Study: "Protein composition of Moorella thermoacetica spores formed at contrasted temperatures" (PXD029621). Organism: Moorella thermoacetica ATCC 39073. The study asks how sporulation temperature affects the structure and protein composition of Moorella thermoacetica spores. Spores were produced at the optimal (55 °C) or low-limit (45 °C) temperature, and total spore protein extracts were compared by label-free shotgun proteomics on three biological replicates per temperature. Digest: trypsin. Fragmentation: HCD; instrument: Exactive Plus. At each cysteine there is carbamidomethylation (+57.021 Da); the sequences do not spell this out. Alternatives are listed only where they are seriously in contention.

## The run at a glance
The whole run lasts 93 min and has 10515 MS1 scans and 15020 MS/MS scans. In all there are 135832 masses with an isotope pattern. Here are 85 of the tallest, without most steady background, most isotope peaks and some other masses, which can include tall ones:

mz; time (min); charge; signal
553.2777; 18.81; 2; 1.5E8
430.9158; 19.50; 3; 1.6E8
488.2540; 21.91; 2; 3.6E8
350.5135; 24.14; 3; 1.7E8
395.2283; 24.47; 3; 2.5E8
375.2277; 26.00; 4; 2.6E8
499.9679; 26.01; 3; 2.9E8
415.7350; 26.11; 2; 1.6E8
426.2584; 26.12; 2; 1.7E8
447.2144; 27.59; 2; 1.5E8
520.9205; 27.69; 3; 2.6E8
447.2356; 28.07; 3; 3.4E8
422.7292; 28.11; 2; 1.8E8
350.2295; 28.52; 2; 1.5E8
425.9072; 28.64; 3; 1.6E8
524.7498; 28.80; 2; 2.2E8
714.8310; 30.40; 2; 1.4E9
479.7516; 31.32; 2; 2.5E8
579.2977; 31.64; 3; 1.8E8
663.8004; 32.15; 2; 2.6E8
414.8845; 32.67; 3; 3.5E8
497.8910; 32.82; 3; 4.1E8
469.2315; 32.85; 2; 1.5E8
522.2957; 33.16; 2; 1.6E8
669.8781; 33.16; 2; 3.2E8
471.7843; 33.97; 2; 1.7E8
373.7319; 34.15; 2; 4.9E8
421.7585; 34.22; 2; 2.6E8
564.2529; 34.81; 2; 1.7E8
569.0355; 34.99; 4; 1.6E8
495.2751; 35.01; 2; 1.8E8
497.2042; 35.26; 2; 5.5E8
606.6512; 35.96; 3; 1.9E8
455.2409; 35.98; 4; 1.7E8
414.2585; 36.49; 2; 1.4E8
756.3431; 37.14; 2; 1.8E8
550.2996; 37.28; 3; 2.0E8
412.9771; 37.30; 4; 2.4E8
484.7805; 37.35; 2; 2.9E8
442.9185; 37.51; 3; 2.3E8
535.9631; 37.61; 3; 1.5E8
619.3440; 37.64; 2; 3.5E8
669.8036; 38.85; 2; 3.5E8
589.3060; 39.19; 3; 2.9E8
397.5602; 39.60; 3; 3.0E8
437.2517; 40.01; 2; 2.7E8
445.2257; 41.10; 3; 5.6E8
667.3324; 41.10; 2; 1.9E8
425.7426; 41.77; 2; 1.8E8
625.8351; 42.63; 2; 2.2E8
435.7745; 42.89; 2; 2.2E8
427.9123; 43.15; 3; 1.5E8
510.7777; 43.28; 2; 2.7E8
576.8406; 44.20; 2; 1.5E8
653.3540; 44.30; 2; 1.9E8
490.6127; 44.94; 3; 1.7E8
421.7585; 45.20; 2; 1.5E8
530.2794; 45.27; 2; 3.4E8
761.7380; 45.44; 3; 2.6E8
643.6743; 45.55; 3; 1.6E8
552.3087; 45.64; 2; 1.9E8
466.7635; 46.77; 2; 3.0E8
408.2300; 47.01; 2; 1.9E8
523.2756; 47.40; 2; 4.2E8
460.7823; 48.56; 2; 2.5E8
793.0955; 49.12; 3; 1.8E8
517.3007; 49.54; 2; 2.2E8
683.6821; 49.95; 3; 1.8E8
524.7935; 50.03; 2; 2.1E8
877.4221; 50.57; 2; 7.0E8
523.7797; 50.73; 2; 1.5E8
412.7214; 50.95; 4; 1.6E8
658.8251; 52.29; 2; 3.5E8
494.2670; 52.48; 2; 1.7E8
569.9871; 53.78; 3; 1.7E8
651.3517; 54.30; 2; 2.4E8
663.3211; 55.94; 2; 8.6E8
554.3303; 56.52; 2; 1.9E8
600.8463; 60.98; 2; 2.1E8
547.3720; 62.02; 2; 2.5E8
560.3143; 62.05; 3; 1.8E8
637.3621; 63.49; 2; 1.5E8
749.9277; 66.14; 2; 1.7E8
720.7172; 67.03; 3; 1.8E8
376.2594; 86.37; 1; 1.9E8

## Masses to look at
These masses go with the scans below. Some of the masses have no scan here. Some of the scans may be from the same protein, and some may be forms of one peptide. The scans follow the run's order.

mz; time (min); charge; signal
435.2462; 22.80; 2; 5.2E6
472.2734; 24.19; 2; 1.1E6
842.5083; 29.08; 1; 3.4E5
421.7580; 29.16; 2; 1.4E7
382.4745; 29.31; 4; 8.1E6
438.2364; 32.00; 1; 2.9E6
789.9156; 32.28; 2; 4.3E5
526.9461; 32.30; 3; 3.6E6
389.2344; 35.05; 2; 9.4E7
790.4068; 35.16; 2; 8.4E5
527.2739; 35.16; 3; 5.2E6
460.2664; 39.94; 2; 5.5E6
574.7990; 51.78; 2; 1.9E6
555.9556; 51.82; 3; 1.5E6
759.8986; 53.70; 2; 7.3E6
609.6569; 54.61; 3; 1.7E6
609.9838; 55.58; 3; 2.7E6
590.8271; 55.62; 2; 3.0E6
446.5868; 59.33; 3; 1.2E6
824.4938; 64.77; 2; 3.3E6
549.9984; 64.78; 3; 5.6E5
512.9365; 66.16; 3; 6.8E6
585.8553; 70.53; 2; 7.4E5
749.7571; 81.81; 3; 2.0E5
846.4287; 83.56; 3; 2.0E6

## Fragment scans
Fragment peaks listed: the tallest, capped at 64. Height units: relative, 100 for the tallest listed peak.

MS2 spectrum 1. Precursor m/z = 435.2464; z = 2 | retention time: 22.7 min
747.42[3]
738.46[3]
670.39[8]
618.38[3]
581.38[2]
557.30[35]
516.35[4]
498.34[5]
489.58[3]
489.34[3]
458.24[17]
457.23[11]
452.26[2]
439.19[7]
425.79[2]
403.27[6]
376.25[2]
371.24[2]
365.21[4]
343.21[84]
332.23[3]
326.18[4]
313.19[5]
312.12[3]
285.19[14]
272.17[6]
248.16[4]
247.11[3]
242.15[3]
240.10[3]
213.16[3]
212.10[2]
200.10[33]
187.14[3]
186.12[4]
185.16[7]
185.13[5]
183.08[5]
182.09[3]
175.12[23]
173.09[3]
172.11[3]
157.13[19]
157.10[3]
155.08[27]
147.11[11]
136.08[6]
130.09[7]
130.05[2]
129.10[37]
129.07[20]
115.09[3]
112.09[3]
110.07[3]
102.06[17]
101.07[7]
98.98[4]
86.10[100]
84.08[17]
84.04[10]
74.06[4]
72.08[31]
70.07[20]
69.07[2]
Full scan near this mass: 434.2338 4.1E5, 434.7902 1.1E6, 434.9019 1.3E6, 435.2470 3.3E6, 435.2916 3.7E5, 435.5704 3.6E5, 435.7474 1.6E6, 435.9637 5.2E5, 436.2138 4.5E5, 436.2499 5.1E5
Fragment ions: 175.12 (y1), 343.21 (y3), 458.24 (y4), 557.30 (y5), 670.39 (y6), 129.07 (b2), 200.10 (b3), 313.19 (b4), 326.18 (y3-NH3), 182.09 (b3-H2O), 101.07 (a2), 172.11 (a3), 285.19 (a4), 157.13 (internal AI-CO), 185.13 (internal AI), 185.16 (internal IV-CO), 213.16 (internal IV), 242.15 (internal GAI), 70.07 (immonium P), 72.08 (immonium V), 86.10 (immonium L/I), 112.09 (immonium R-NH3)
Best match: AGAIVDPAR
Match confidence: 0.99

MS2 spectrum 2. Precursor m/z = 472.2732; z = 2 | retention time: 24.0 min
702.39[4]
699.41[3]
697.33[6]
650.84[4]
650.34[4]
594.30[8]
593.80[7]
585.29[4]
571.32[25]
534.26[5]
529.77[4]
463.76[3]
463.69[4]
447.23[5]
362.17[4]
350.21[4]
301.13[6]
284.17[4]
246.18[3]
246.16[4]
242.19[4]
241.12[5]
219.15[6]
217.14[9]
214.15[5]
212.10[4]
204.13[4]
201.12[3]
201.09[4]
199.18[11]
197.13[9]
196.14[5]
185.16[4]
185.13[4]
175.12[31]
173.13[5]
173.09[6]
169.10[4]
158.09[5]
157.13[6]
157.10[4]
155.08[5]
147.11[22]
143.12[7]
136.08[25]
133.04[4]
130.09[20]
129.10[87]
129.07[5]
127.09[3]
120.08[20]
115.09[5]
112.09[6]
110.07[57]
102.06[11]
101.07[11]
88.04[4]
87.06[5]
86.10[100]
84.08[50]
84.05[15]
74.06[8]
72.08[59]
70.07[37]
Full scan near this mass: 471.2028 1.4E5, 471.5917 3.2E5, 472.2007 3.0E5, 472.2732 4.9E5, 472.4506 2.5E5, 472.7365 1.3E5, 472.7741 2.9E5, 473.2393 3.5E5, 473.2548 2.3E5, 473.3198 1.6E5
Fragment ions: 147.11 (y1), 284.17 (y2), 447.23 (y3), 702.39 (y6), 129.10 (y1-H2O), 130.09 (y1-NH3), 101.07 (a1), 214.15 (a2), 463.76 (precursor-NH3++), 84.05 (immonium Q-NH3), 84.08 (immonium K-NH3), 86.10 (immonium L/I), 110.07 (immonium H), 136.08 (immonium Y)
Best match: QLAAIYHK
Match confidence: 0.65
Alternative assignments: something else (0.35)

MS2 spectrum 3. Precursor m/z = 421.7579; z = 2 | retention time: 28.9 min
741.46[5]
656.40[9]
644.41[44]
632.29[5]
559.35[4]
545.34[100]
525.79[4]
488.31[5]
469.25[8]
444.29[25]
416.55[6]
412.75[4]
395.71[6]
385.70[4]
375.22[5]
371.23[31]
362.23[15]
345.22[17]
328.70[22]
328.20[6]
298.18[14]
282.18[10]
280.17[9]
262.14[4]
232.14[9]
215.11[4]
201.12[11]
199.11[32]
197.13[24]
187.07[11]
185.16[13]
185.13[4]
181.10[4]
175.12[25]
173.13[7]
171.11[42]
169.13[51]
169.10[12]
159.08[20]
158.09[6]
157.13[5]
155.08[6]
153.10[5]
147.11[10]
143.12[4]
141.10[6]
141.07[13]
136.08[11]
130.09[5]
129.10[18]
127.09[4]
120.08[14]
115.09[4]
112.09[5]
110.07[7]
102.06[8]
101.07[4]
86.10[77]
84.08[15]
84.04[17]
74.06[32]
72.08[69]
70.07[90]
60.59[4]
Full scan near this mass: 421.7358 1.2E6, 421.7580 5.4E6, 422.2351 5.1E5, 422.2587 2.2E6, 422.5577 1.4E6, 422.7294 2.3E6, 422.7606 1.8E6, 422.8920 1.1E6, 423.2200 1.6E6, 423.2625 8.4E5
Fragment ions: 175.12 (y1), 232.14 (y2), 345.22 (y3), 444.29 (y4), 545.34 (y5), 644.41 (y6), 741.46 (y7), 371.23 (y7++), 199.11 (b2), 298.18 (b3), 158.09 (y1-NH3), 215.11 (y2-NH3), 328.20 (y3-NH3), 362.23 (y7-H2O++), 181.10 (b2-H2O), 280.17 (b3-H2O), 74.06 (a1), 171.11 (a2), 412.75 (precursor-H2O++), 169.13 (internal PV-CO), 173.13 (internal VT-CO), 197.13 (internal PV), 201.12 (internal VT), 70.07 (immonium P), 72.08 (immonium V), 86.10 (immonium L/I), 112.09 (immonium R-NH3)
Best match: TPVTVIGR
Match confidence: 0.99

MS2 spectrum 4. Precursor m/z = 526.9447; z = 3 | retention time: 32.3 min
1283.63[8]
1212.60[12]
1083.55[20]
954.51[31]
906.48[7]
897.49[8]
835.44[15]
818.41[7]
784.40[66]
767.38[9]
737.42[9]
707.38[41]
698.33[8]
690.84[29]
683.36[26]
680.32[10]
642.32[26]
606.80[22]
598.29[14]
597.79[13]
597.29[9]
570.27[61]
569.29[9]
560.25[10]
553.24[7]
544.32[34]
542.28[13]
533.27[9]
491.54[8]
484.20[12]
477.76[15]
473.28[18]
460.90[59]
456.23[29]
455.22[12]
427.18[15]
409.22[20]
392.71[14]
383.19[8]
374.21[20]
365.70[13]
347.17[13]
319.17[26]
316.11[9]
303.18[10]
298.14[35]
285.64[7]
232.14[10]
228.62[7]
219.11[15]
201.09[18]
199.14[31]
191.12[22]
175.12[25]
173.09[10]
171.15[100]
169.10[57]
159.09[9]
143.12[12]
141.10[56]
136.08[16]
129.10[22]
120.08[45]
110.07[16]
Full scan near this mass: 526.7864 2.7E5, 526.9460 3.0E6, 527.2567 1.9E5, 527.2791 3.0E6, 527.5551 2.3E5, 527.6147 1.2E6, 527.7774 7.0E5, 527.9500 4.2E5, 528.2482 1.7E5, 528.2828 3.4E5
Fragment ions: 175.12 (y1), 232.14 (y2), 319.17 (y3), 456.23 (y4), 228.62 (y4++), 570.27 (y5), 285.64 (y5++), 683.36 (y6), 784.40 (y7), 392.71 (y7++), 897.49 (y8), 954.51 (y9), 477.76 (y9++), 1083.55 (y10), 542.28 (y10++), 1212.60 (y11), 606.80 (y11++), 1283.63 (y12), 642.32 (y12++), 690.84 (y13++), 460.90 (y13+++), 199.14 (b2), 553.24 (y5-NH3), 767.38 (y7-NH3), 533.27 (y10-H2O++), 597.79 (y11-H2O++), 598.29 (y11-NH3++), 171.15 (a2), 141.10 (internal PA-CO), 169.10 (internal PA), 173.09 (internal AE-CO), 201.09 (internal AE), 298.14 (internal PAE), 316.11 (internal EEG), 427.18 (internal PAEE), 484.20 (internal PAEEG), 597.29 (internal PAEEGI), 110.07 (immonium H)
Best match: VVPAEEGITINHSGR
Match confidence: 0.99

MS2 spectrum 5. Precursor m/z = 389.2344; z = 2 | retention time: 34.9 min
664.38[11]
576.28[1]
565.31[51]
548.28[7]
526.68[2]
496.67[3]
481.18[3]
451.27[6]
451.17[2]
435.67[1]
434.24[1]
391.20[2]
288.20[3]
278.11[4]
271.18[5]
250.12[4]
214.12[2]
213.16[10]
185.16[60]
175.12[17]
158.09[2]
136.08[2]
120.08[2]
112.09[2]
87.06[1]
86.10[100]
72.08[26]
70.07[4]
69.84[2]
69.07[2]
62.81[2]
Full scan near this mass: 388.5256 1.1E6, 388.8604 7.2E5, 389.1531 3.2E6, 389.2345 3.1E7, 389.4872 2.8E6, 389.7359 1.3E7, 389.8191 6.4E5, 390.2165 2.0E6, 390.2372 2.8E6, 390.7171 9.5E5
Fragment ions: 175.12 (y1), 565.31 (y5), 213.16 (b2), 158.09 (y1-NH3), 548.28 (y5-NH3), 185.16 (a2), 391.20 (internal FTAA), 72.08 (immonium V), 86.10 (immonium L/I), 112.09 (immonium R-NH3), 120.08 (immonium F)
Best match: VIFTAAR
Match confidence: 0.40
Alternative assignments: something else (0.60)

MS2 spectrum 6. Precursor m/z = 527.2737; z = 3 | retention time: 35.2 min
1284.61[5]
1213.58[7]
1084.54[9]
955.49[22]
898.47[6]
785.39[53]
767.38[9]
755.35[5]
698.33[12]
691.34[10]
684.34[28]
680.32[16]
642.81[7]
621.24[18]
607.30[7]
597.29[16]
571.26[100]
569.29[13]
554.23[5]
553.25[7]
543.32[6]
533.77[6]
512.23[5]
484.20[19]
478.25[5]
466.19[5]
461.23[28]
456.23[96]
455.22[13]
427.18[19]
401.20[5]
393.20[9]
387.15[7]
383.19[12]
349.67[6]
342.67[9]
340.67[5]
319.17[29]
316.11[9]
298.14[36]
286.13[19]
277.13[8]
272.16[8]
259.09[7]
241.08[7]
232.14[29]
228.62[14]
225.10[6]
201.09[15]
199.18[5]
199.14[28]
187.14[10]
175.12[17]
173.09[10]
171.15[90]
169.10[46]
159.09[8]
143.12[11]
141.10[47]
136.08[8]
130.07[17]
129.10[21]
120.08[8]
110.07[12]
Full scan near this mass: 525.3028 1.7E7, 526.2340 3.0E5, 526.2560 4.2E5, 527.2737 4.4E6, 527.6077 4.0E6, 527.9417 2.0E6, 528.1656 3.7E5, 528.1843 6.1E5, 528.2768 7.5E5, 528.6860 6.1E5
Relative to scan 4, the neutral mass is about 0.99 Da heavier. Recurring here: scan 4's b2, y1, y2, y3, y4 and y4++. Shifted by that mass, divided by the ion's charge: that scan's y5 to 571.26, y5++ to 286.13, y6 to 684.34, y7 to 785.39, y7++ to 393.20.
Fragment ions: 175.12 (y1), 232.14 (y2), 319.17 (y3), 456.23 (y4), 228.62 (y4++), 571.26 (y5), 286.13 (y5++), 684.34 (y6), 342.67 (y6++), 785.39 (y7), 393.20 (y7++), 898.47 (y8), 955.49 (y9), 478.25 (y9++), 1084.54 (y10), 1213.58 (y11), 607.30 (y11++), 1284.61 (y12), 642.81 (y12++), 691.34 (y13++), 461.23 (y13+++), 199.14 (b2), 553.25 (y5-H2O), 554.23 (y5-NH3), 277.13 (y5-H2O++), 767.38 (y7-H2O), 533.77 (y10-H2O++), 171.15 (a2), 141.10 (internal PA-CO), 169.10 (internal PA), 173.09 (internal AE-CO), 201.09 (internal AE), 225.10 (internal HS), 241.08 (internal EE-H2O), 259.09 (internal EE), 272.16 (internal GIT), 298.14 (internal PAE), 316.11 (internal EEG), 387.15 (internal AEEG), 401.20 (internal EGIT), 427.18 (internal PAEE), 484.20 (internal PAEEG), 597.29 (internal PAEEGI), 110.07 (immonium H)
Best match: VVPAEEGITIN(deam)HSGR
Match confidence: 0.99

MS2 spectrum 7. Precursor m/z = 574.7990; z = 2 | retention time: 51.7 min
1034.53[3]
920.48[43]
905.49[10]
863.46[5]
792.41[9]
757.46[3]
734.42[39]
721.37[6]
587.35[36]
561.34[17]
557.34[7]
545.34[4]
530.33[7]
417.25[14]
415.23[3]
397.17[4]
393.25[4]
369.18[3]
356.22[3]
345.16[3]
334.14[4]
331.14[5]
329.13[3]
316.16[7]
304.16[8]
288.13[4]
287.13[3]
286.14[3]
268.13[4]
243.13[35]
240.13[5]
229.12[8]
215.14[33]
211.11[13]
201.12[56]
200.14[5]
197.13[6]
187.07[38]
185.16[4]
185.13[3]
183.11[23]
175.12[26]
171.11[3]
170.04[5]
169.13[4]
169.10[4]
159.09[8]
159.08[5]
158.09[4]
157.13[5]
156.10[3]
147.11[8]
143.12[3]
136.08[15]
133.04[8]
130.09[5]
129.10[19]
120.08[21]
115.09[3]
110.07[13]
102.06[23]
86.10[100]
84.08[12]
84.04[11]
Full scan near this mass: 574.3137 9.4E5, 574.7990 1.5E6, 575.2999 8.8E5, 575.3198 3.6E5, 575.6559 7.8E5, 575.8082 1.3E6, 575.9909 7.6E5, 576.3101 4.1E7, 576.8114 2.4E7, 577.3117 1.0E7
Fragment ions: 175.12 (y1), 304.16 (y2), 417.25 (y3), 530.33 (y4), 587.35 (y5), 734.42 (y6), 863.46 (y7), 920.48 (y8), 229.12 (b2), 286.14 (b3), 158.09 (y1-NH3), 287.13 (y2-NH3), 211.11 (b2-H2O), 268.13 (b3-H2O), 397.17 (b4-H2O), 102.06 (a1), 201.12 (a2), 143.12 (internal GL-CO), 159.08 (internal GE-CO), 171.11 (internal GL), 187.07 (internal GE), 215.14 (internal IE-CO), 243.13 (internal IE), 334.14 (internal GEF), 356.22 (internal LIE), 84.04 (immonium E-H2O), 86.10 (immonium L/I), 120.08 (immonium F)
Best match: EVGEFGLIER
Match confidence: 0.99

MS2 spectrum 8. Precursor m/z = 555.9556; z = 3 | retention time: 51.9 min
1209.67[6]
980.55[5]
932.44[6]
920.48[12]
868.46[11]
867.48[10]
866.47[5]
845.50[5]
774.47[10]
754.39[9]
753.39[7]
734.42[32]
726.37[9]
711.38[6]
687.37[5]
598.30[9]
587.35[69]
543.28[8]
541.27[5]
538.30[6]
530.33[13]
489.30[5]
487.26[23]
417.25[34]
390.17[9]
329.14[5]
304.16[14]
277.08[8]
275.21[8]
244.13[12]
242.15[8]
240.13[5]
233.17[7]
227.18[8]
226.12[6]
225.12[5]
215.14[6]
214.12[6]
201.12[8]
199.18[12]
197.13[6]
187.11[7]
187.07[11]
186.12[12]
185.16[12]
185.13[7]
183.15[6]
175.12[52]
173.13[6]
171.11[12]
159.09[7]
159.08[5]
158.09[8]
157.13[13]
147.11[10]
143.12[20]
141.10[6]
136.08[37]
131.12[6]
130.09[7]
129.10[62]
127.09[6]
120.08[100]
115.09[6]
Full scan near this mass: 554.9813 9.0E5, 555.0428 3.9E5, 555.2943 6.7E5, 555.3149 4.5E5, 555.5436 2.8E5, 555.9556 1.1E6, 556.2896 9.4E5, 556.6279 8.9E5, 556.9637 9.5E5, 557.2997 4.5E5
Relative to scan 7, the neutral mass is about 517.26 Da heavier. Shared peaks include that scan's y1, y2, y3, y4, y5, y6 and y8.
Fragment ions: 175.12 (y1), 304.16 (y2), 417.25 (y3), 530.33 (y4), 587.35 (y5), 734.42 (y6), 920.48 (y8), 277.08 (b2), 390.17 (b3), 932.44 (b8), 158.09 (y1-NH3), 143.12 (internal GL-CO), 159.08 (internal GE-CO), 171.11 (internal GL), 187.07 (internal GE), 199.18 (internal LI-CO), 227.18 (internal LI), 120.08 (immonium F)
Best match: M(ox)ELKEVGEFGLIER
Match confidence: 0.99

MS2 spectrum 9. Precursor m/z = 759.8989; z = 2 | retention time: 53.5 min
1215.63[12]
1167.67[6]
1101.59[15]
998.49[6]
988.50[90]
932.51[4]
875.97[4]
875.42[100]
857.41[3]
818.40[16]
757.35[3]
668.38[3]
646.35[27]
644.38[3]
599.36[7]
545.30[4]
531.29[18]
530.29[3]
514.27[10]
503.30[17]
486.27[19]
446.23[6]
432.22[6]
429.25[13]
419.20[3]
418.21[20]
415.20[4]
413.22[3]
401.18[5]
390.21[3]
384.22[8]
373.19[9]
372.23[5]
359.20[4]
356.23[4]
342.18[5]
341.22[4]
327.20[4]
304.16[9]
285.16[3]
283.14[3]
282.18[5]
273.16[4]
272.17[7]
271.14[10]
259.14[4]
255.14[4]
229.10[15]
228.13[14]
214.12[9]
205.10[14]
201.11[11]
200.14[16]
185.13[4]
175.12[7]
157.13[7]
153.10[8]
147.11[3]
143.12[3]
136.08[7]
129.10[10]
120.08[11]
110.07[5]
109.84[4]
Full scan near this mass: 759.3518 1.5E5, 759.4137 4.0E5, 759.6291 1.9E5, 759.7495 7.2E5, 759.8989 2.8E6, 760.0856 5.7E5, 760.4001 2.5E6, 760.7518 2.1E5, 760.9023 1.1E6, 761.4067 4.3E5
Fragment ions: 175.12 (y1), 272.17 (y2), 359.20 (y3), 446.23 (y4), 545.30 (y5), 646.35 (y6), 818.40 (y8), 875.42 (y9), 988.50 (y10), 1101.59 (y11), 1215.63 (y12), 205.10 (b2), 304.16 (b3), 418.21 (b4), 531.29 (b5), 644.38 (b6), 255.14 (y2-NH3), 342.18 (y3-NH3), 857.41 (y9-H2O), 401.18 (b4-NH3), 514.27 (b5-NH3), 390.21 (a4), 503.30 (a5), 200.14 (internal NI-CO), 214.12 (internal VN), 228.13 (internal NI), 271.14 (internal GVN), 327.20 (internal VNI), 341.22 (internal NII), 384.22 (internal GVNI), 120.08 (immonium F)
Best match: FGVNIIGGDTVSSPR
Match confidence: 0.99
Another precursor seems to contribute: ALPMIATENPAPLKEVATPGQK (3+), giving 147.11 (y1), 185.13 (b2), 282.18 (b3), 413.22 (b4), 429.25 (y4), 530.29 (y5), 1167.67 (y11)

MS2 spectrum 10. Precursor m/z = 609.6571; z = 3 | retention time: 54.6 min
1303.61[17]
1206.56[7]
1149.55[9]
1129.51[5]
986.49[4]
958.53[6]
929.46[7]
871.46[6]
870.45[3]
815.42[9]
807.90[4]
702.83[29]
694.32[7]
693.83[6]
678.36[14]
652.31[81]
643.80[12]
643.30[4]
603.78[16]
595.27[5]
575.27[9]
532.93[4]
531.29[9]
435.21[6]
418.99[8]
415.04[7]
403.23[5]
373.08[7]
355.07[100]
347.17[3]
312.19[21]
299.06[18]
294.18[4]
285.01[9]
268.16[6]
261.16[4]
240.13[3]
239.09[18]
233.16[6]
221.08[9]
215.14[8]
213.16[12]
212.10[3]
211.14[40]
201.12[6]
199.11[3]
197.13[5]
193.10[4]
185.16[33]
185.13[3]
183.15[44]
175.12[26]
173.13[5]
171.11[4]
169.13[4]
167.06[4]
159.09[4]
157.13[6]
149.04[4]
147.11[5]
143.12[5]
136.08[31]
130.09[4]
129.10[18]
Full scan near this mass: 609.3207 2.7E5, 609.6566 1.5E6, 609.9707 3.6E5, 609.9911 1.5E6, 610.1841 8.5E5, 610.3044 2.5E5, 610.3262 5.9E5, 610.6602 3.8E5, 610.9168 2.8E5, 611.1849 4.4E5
Fragment ions: 175.12 (y1), 403.23 (y3), 531.29 (y4), 678.36 (y5), 815.42 (y6), 929.46 (y7), 1149.55 (y9), 575.27 (y9++), 1206.56 (y10), 603.78 (y10++), 1303.61 (y11), 652.31 (y11++), 702.83 (y12++), 807.90 (y14++), 213.16 (b2), 595.27 (y10-NH3++), 643.80 (y11-NH3++), 693.83 (y12-H2O++), 694.32 (y12-NH3++), 185.16 (a2), 171.11 (internal TP-CO), 183.15 (internal LP-CO), 197.13 (internal LT-H2O), 199.11 (internal TP), 211.14 (internal LP), 212.10 (internal PGG), 215.14 (internal LT), 294.18 (internal PLT-H2O), 312.19 (internal PLT), 136.08 (immonium Y)
Best match: VLPLTPGGYNHFQLDR
Match confidence: 0.99

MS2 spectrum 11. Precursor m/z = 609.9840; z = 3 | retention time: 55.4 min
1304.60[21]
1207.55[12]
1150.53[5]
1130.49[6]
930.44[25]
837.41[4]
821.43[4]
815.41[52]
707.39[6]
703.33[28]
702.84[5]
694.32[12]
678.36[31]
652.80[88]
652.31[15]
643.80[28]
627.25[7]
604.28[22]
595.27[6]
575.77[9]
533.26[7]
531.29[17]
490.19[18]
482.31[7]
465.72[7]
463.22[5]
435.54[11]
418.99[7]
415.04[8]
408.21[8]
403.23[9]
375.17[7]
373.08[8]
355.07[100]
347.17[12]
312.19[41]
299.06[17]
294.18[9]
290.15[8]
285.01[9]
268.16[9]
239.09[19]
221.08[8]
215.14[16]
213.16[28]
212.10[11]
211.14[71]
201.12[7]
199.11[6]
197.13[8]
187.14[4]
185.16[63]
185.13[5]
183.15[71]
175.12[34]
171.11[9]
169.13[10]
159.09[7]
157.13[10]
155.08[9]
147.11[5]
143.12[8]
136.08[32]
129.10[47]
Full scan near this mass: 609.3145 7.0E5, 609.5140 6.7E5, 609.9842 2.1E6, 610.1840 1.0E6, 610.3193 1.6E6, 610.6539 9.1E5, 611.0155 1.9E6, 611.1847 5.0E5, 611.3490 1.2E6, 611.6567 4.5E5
Against scan 10, the neutral mass is about 0.98 Da heavier. Shared peaks include that scan's b2, y1, y3, y4, y5 and y6. Moved by the same mass, divided by the ion's charge: that scan's y7 to 930.44, y9 to 1150.53, y9++ to 575.77, y10 to 1207.55, y10++ to 604.28.
Fragment ions: 175.12 (y1), 290.15 (y2), 403.23 (y3), 531.29 (y4), 678.36 (y5), 815.41 (y6), 408.21 (y6++), 930.44 (y7), 465.72 (y7++), 1150.53 (y9), 575.77 (y9++), 1207.55 (y10), 604.28 (y10++), 1304.60 (y11), 652.80 (y11++), 703.33 (y12++), 213.16 (b2), 595.27 (y10-H2O++), 643.80 (y11-H2O++), 694.32 (y12-H2O++), 185.16 (a2), 155.08 (internal PG), 171.11 (internal TP-CO), 183.15 (internal LP-CO), 187.14 (internal LT-CO), 197.13 (internal LT-H2O), 199.11 (internal TP), 211.14 (internal LP), 212.10 (internal PGG), 215.14 (internal LT), 294.18 (internal PLT-H2O), 312.19 (internal PLT), 375.17 (internal PGGY), 490.19 (internal PGGYN(deam)), 627.25 (internal PGGYN(deam)H), 136.08 (immonium Y)
Best match: VLPLTPGGYN(deam)HFQLDR
Match confidence: 0.99

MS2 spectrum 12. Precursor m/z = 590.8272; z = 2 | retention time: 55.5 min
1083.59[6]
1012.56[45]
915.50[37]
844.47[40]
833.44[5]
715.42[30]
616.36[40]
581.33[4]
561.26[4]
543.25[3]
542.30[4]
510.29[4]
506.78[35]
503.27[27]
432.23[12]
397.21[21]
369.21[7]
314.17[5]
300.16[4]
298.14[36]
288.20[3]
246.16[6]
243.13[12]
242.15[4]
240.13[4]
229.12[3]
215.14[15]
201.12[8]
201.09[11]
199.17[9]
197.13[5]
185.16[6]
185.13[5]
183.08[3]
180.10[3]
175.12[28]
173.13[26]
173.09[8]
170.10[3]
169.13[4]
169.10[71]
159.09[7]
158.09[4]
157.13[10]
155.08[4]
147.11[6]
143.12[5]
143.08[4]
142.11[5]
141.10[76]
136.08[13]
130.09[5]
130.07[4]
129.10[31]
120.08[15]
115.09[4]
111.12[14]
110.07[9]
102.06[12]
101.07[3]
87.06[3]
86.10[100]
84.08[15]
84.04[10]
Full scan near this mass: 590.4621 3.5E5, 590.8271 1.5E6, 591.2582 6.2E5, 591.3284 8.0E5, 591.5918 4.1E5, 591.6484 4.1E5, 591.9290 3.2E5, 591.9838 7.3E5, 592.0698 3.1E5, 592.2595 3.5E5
Fragment ions: 175.12 (y1), 246.16 (y2), 432.23 (y3), 503.27 (y4), 616.36 (y5), 715.42 (y6), 844.47 (y7), 915.50 (y8), 1012.56 (y9), 506.78 (y9++), 1083.59 (y10), 542.30 (y10++), 169.10 (b2), 158.09 (y1-NH3), 141.10 (a2), 157.13 (internal IA-CO), 173.09 (internal AE-CO), 183.08 (internal AE-H2O), 185.13 (internal IA), 201.09 (internal AE), 201.12 (internal EV-CO), 229.12 (internal EV), 240.13 (internal APA), 298.14 (internal PAE), 300.16 (internal AEV), 397.21 (internal PAEV), 510.29 (internal PAEVI), 581.33 (internal PAEVIA), 84.04 (immonium E-H2O), 86.10 (immonium L/I), 102.06 (immonium E), 159.09 (immonium W)
Best match: PAPAEVIAWAR
Match confidence: 0.99

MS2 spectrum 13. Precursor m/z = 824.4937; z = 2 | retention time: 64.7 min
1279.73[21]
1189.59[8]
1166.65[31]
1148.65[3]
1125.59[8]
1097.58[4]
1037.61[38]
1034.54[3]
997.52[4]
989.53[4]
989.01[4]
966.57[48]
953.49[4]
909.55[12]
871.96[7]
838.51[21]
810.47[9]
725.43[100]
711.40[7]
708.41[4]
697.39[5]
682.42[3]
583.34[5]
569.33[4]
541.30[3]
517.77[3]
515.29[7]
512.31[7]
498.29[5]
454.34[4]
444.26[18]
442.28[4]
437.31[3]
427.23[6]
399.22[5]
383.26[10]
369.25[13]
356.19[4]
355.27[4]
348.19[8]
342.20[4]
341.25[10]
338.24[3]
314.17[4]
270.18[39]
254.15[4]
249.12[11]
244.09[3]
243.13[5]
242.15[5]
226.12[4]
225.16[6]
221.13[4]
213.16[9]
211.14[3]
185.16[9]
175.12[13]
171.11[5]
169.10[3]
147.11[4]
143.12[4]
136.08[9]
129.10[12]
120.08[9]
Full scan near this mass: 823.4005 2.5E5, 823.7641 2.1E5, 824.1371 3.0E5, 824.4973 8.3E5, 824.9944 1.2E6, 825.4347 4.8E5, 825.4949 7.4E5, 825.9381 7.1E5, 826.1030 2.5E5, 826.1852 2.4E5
Fragment ions: 175.12 (y1), 444.26 (y4), 515.29 (y5), 725.43 (y7), 838.51 (y8), 909.55 (y9), 966.57 (y10), 1037.61 (y11), 1166.65 (y12), 1279.73 (y13), 270.18 (b3), 369.25 (b4), 810.47 (b9), 427.23 (y4-NH3), 708.41 (y7-NH3), 1148.65 (y12-H2O), 129.10 (a2), 341.25 (a4), 143.12 (internal GI-CO), 169.10 (internal AP), 171.11 (internal GI), 185.16 (internal IV-CO), 211.14 (internal IP), 213.16 (internal IV), 242.15 (internal GAI), 243.13 (internal LE), 314.17 (internal LEA), 342.20 (internal VLE), 383.26 (internal GIVL)
Best match: VGIVLEAGAIPIAPATR
Match confidence: 0.99

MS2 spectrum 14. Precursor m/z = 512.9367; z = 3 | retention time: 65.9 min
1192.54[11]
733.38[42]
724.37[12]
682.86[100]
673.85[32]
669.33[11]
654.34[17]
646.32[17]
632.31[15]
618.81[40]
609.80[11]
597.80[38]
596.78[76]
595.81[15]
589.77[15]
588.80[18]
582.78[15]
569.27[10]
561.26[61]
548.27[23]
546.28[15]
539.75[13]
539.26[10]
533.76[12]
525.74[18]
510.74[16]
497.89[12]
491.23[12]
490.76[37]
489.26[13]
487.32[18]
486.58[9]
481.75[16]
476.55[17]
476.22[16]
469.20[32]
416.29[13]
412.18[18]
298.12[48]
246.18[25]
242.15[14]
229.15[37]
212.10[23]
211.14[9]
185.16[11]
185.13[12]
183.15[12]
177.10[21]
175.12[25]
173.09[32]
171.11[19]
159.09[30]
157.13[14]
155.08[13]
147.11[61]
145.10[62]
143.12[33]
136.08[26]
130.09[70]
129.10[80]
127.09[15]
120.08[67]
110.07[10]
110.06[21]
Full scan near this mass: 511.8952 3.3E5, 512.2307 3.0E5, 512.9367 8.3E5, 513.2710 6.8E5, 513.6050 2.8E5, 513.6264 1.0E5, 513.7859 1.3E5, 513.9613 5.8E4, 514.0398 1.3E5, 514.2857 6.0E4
Fragment ions: no assignments
Best match: none found

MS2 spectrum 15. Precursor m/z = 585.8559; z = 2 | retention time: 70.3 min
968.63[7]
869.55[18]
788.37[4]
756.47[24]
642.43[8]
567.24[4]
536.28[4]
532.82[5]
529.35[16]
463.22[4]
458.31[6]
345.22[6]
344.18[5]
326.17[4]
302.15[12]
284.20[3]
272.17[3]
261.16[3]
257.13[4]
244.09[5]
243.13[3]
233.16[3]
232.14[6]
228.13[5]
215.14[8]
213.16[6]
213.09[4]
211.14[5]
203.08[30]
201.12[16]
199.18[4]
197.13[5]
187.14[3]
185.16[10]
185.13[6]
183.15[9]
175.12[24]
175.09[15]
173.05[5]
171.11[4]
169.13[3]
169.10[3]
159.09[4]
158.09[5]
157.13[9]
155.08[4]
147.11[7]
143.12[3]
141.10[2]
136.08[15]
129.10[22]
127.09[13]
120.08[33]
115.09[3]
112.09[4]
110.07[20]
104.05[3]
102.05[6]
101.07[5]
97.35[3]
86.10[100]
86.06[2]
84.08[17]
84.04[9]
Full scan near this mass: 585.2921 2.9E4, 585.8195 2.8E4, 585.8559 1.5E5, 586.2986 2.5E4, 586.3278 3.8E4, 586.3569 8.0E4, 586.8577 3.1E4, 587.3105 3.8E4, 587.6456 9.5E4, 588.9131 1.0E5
Fragment ions: 175.12 (y1), 232.14 (y2), 345.22 (y3), 458.31 (y4), 529.35 (y5), 642.43 (y6), 756.47 (y7), 869.55 (y8), 968.63 (y9), 203.08 (b2), 302.15 (b3), 158.09 (y1-NH3), 175.09 (a2), 143.12 (internal LG-CO), 157.13 (internal LA-CO), 171.11 (internal LG), 185.13 (internal LA), 185.16 (internal VI-CO), 213.16 (internal VI), 228.13 (internal IN), 284.20 (internal ILG), 86.10 (immonium L/I), 104.05 (immonium M), 112.09 (immonium R-NH3)
Best match: AMVINLAILGR
Match confidence: 0.99

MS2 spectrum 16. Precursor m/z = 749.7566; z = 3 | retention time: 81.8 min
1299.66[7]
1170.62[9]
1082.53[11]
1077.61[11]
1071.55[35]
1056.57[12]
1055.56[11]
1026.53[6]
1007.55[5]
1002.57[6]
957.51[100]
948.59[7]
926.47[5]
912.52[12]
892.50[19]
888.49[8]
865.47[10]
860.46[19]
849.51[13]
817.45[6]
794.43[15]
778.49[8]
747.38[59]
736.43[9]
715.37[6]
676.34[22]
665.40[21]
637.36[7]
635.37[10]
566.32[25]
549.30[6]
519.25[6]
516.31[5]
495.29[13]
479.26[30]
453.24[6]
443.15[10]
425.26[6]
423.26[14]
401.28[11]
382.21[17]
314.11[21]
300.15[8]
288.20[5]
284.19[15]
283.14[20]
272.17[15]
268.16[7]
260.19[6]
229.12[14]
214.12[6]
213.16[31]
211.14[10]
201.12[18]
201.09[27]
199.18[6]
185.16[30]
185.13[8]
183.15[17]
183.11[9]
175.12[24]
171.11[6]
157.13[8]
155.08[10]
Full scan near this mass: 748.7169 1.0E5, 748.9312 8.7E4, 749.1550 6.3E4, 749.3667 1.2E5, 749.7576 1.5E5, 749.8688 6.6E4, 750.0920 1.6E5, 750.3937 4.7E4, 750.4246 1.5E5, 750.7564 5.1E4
Fragment ions: 175.12 (y1), 288.20 (y2), 401.28 (y3), 516.31 (y4), 676.34 (y5), 747.38 (y6), 860.46 (y7), 957.51 (y8), 479.26 (y8++), 1071.55 (y9), 1170.62 (y10), 1299.66 (y11), 213.16 (b2), 284.19 (b3), 566.32 (b6), 665.40 (b7), 849.51 (b9), 948.59 (b10), 1077.61 (b11), 549.30 (b6-NH3), 185.16 (a2), 155.08 (internal PG), 157.13 (internal LA-CO), 171.11 (internal VA), 183.15 (internal PL-CO), 185.13 (internal LA), 201.12 (internal VE-CO), 211.14 (internal PL), 214.12 (internal VN), 229.12 (internal VE), 268.16 (internal VAP), 283.14 (internal PGQ), 300.15 (internal AVE), 382.21 (internal PGQV), 495.29 (internal PGQVL)
Best match: LVAPGQVLAVEVNPLACDLIR
Match confidence: 0.99

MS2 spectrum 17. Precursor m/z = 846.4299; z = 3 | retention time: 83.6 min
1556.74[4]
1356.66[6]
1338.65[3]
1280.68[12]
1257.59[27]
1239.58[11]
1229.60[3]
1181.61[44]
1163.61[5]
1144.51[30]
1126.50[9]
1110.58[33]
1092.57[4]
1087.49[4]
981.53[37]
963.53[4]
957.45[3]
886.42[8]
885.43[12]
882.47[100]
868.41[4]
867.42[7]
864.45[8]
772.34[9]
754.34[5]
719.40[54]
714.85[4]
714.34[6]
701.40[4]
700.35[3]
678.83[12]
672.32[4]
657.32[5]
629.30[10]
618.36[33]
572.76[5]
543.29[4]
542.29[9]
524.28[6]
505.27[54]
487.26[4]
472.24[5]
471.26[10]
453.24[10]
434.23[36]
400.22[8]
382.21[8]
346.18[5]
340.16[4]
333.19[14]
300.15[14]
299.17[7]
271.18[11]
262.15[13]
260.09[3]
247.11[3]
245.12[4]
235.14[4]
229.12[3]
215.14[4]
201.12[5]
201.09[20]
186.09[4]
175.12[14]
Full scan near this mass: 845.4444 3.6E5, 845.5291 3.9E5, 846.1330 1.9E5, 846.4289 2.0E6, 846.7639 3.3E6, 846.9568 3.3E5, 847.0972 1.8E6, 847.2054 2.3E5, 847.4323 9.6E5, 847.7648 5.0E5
Fragment ions: 175.12 (y1), 262.15 (y2), 333.19 (y3), 434.23 (y4), 505.27 (y5), 618.36 (y6), 719.40 (y7), 882.47 (y8), 981.53 (y9), 1110.58 (y10), 1181.61 (y11), 1280.68 (y12), 186.09 (b3), 299.17 (b4), 400.22 (b5), 471.26 (b6), 542.29 (b7), 657.32 (b8), 772.34 (b9), 885.43 (b10), 1087.49 (b12), 1144.51 (b13), 1257.59 (b14), 1356.66 (b15), 1556.74 (b17), 245.12 (y2-NH3), 487.26 (y5-H2O), 864.45 (y8-H2O), 963.53 (y9-H2O), 1092.57 (y10-H2O), 1163.61 (y11-H2O), 382.21 (b5-H2O), 453.24 (b6-H2O), 524.28 (b7-H2O), 754.34 (b9-H2O), 867.42 (b10-H2O), 1126.50 (b13-H2O), 1239.58 (b14-H2O), 1338.65 (b15-H2O), 271.18 (a4), 1229.60 (a14), 201.09 (internal AE), 201.12 (internal IS), 215.14 (internal LT), 229.12 (internal DI), 260.09 (internal SDG), 300.15 (internal VAE)
Best match: AGGLTAADDISDGLVAEVYTLATASR
Match confidence: 0.99

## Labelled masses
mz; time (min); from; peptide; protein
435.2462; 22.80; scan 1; AGAIVDPAR; thiL
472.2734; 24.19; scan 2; QLAAIYHK (uncertain); thiL, if the peptide is right
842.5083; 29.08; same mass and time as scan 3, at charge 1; TPVTVIGR; thiL
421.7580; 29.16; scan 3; TPVTVIGR; thiL
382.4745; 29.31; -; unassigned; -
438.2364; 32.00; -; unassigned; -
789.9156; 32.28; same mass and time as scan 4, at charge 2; VVPAEEGITINHSGR; thiL
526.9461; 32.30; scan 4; VVPAEEGITINHSGR; thiL
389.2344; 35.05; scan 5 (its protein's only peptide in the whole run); VIFTAAR (only a guess); kanE, if the peptide is right (rests on one peptide)
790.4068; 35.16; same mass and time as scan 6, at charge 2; VVPAEEGITIN(deam)HSGR; thiL
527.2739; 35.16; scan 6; VVPAEEGITIN(deam)HSGR; thiL
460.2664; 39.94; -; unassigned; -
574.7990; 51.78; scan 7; EVGEFGLIER; thiL
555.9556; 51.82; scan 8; M(ox)ELKEVGEFGLIER; thiL
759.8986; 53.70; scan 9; FGVNIIGGDTVSSPR; thiL
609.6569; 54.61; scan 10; VLPLTPGGYNHFQLDR; thiL
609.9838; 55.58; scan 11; VLPLTPGGYN(deam)HFQLDR; thiL
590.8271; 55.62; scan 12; PAPAEVIAWAR; thiL
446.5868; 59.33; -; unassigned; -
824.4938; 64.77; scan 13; VGIVLEAGAIPIAPATR; thiL
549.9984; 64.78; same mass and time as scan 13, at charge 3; VGIVLEAGAIPIAPATR; thiL
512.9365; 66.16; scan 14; unassigned; -
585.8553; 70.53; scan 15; AMVINLAILGR; thiL
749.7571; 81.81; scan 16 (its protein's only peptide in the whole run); LVAPGQVLAVEVNPLACDLIR; SAM (And some other nucleotide) binding protein (Q2RJI5) (rests on one peptide)
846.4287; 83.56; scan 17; AGGLTAADDISDGLVAEVYTLATASR; thiL

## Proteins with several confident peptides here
- Scans 1, 3, 4, 6, 7, 8, 9, 10, 11, 12, 13, 15 and 17: 11 peptides of Thiamine-monophosphate kinase (thiL, Q2RJB8). These scans cover residues 1-14, 17-25, 119-144, 183-193, 212-254 and 299-337 of its 337 residues. Scan 2 may belong here too.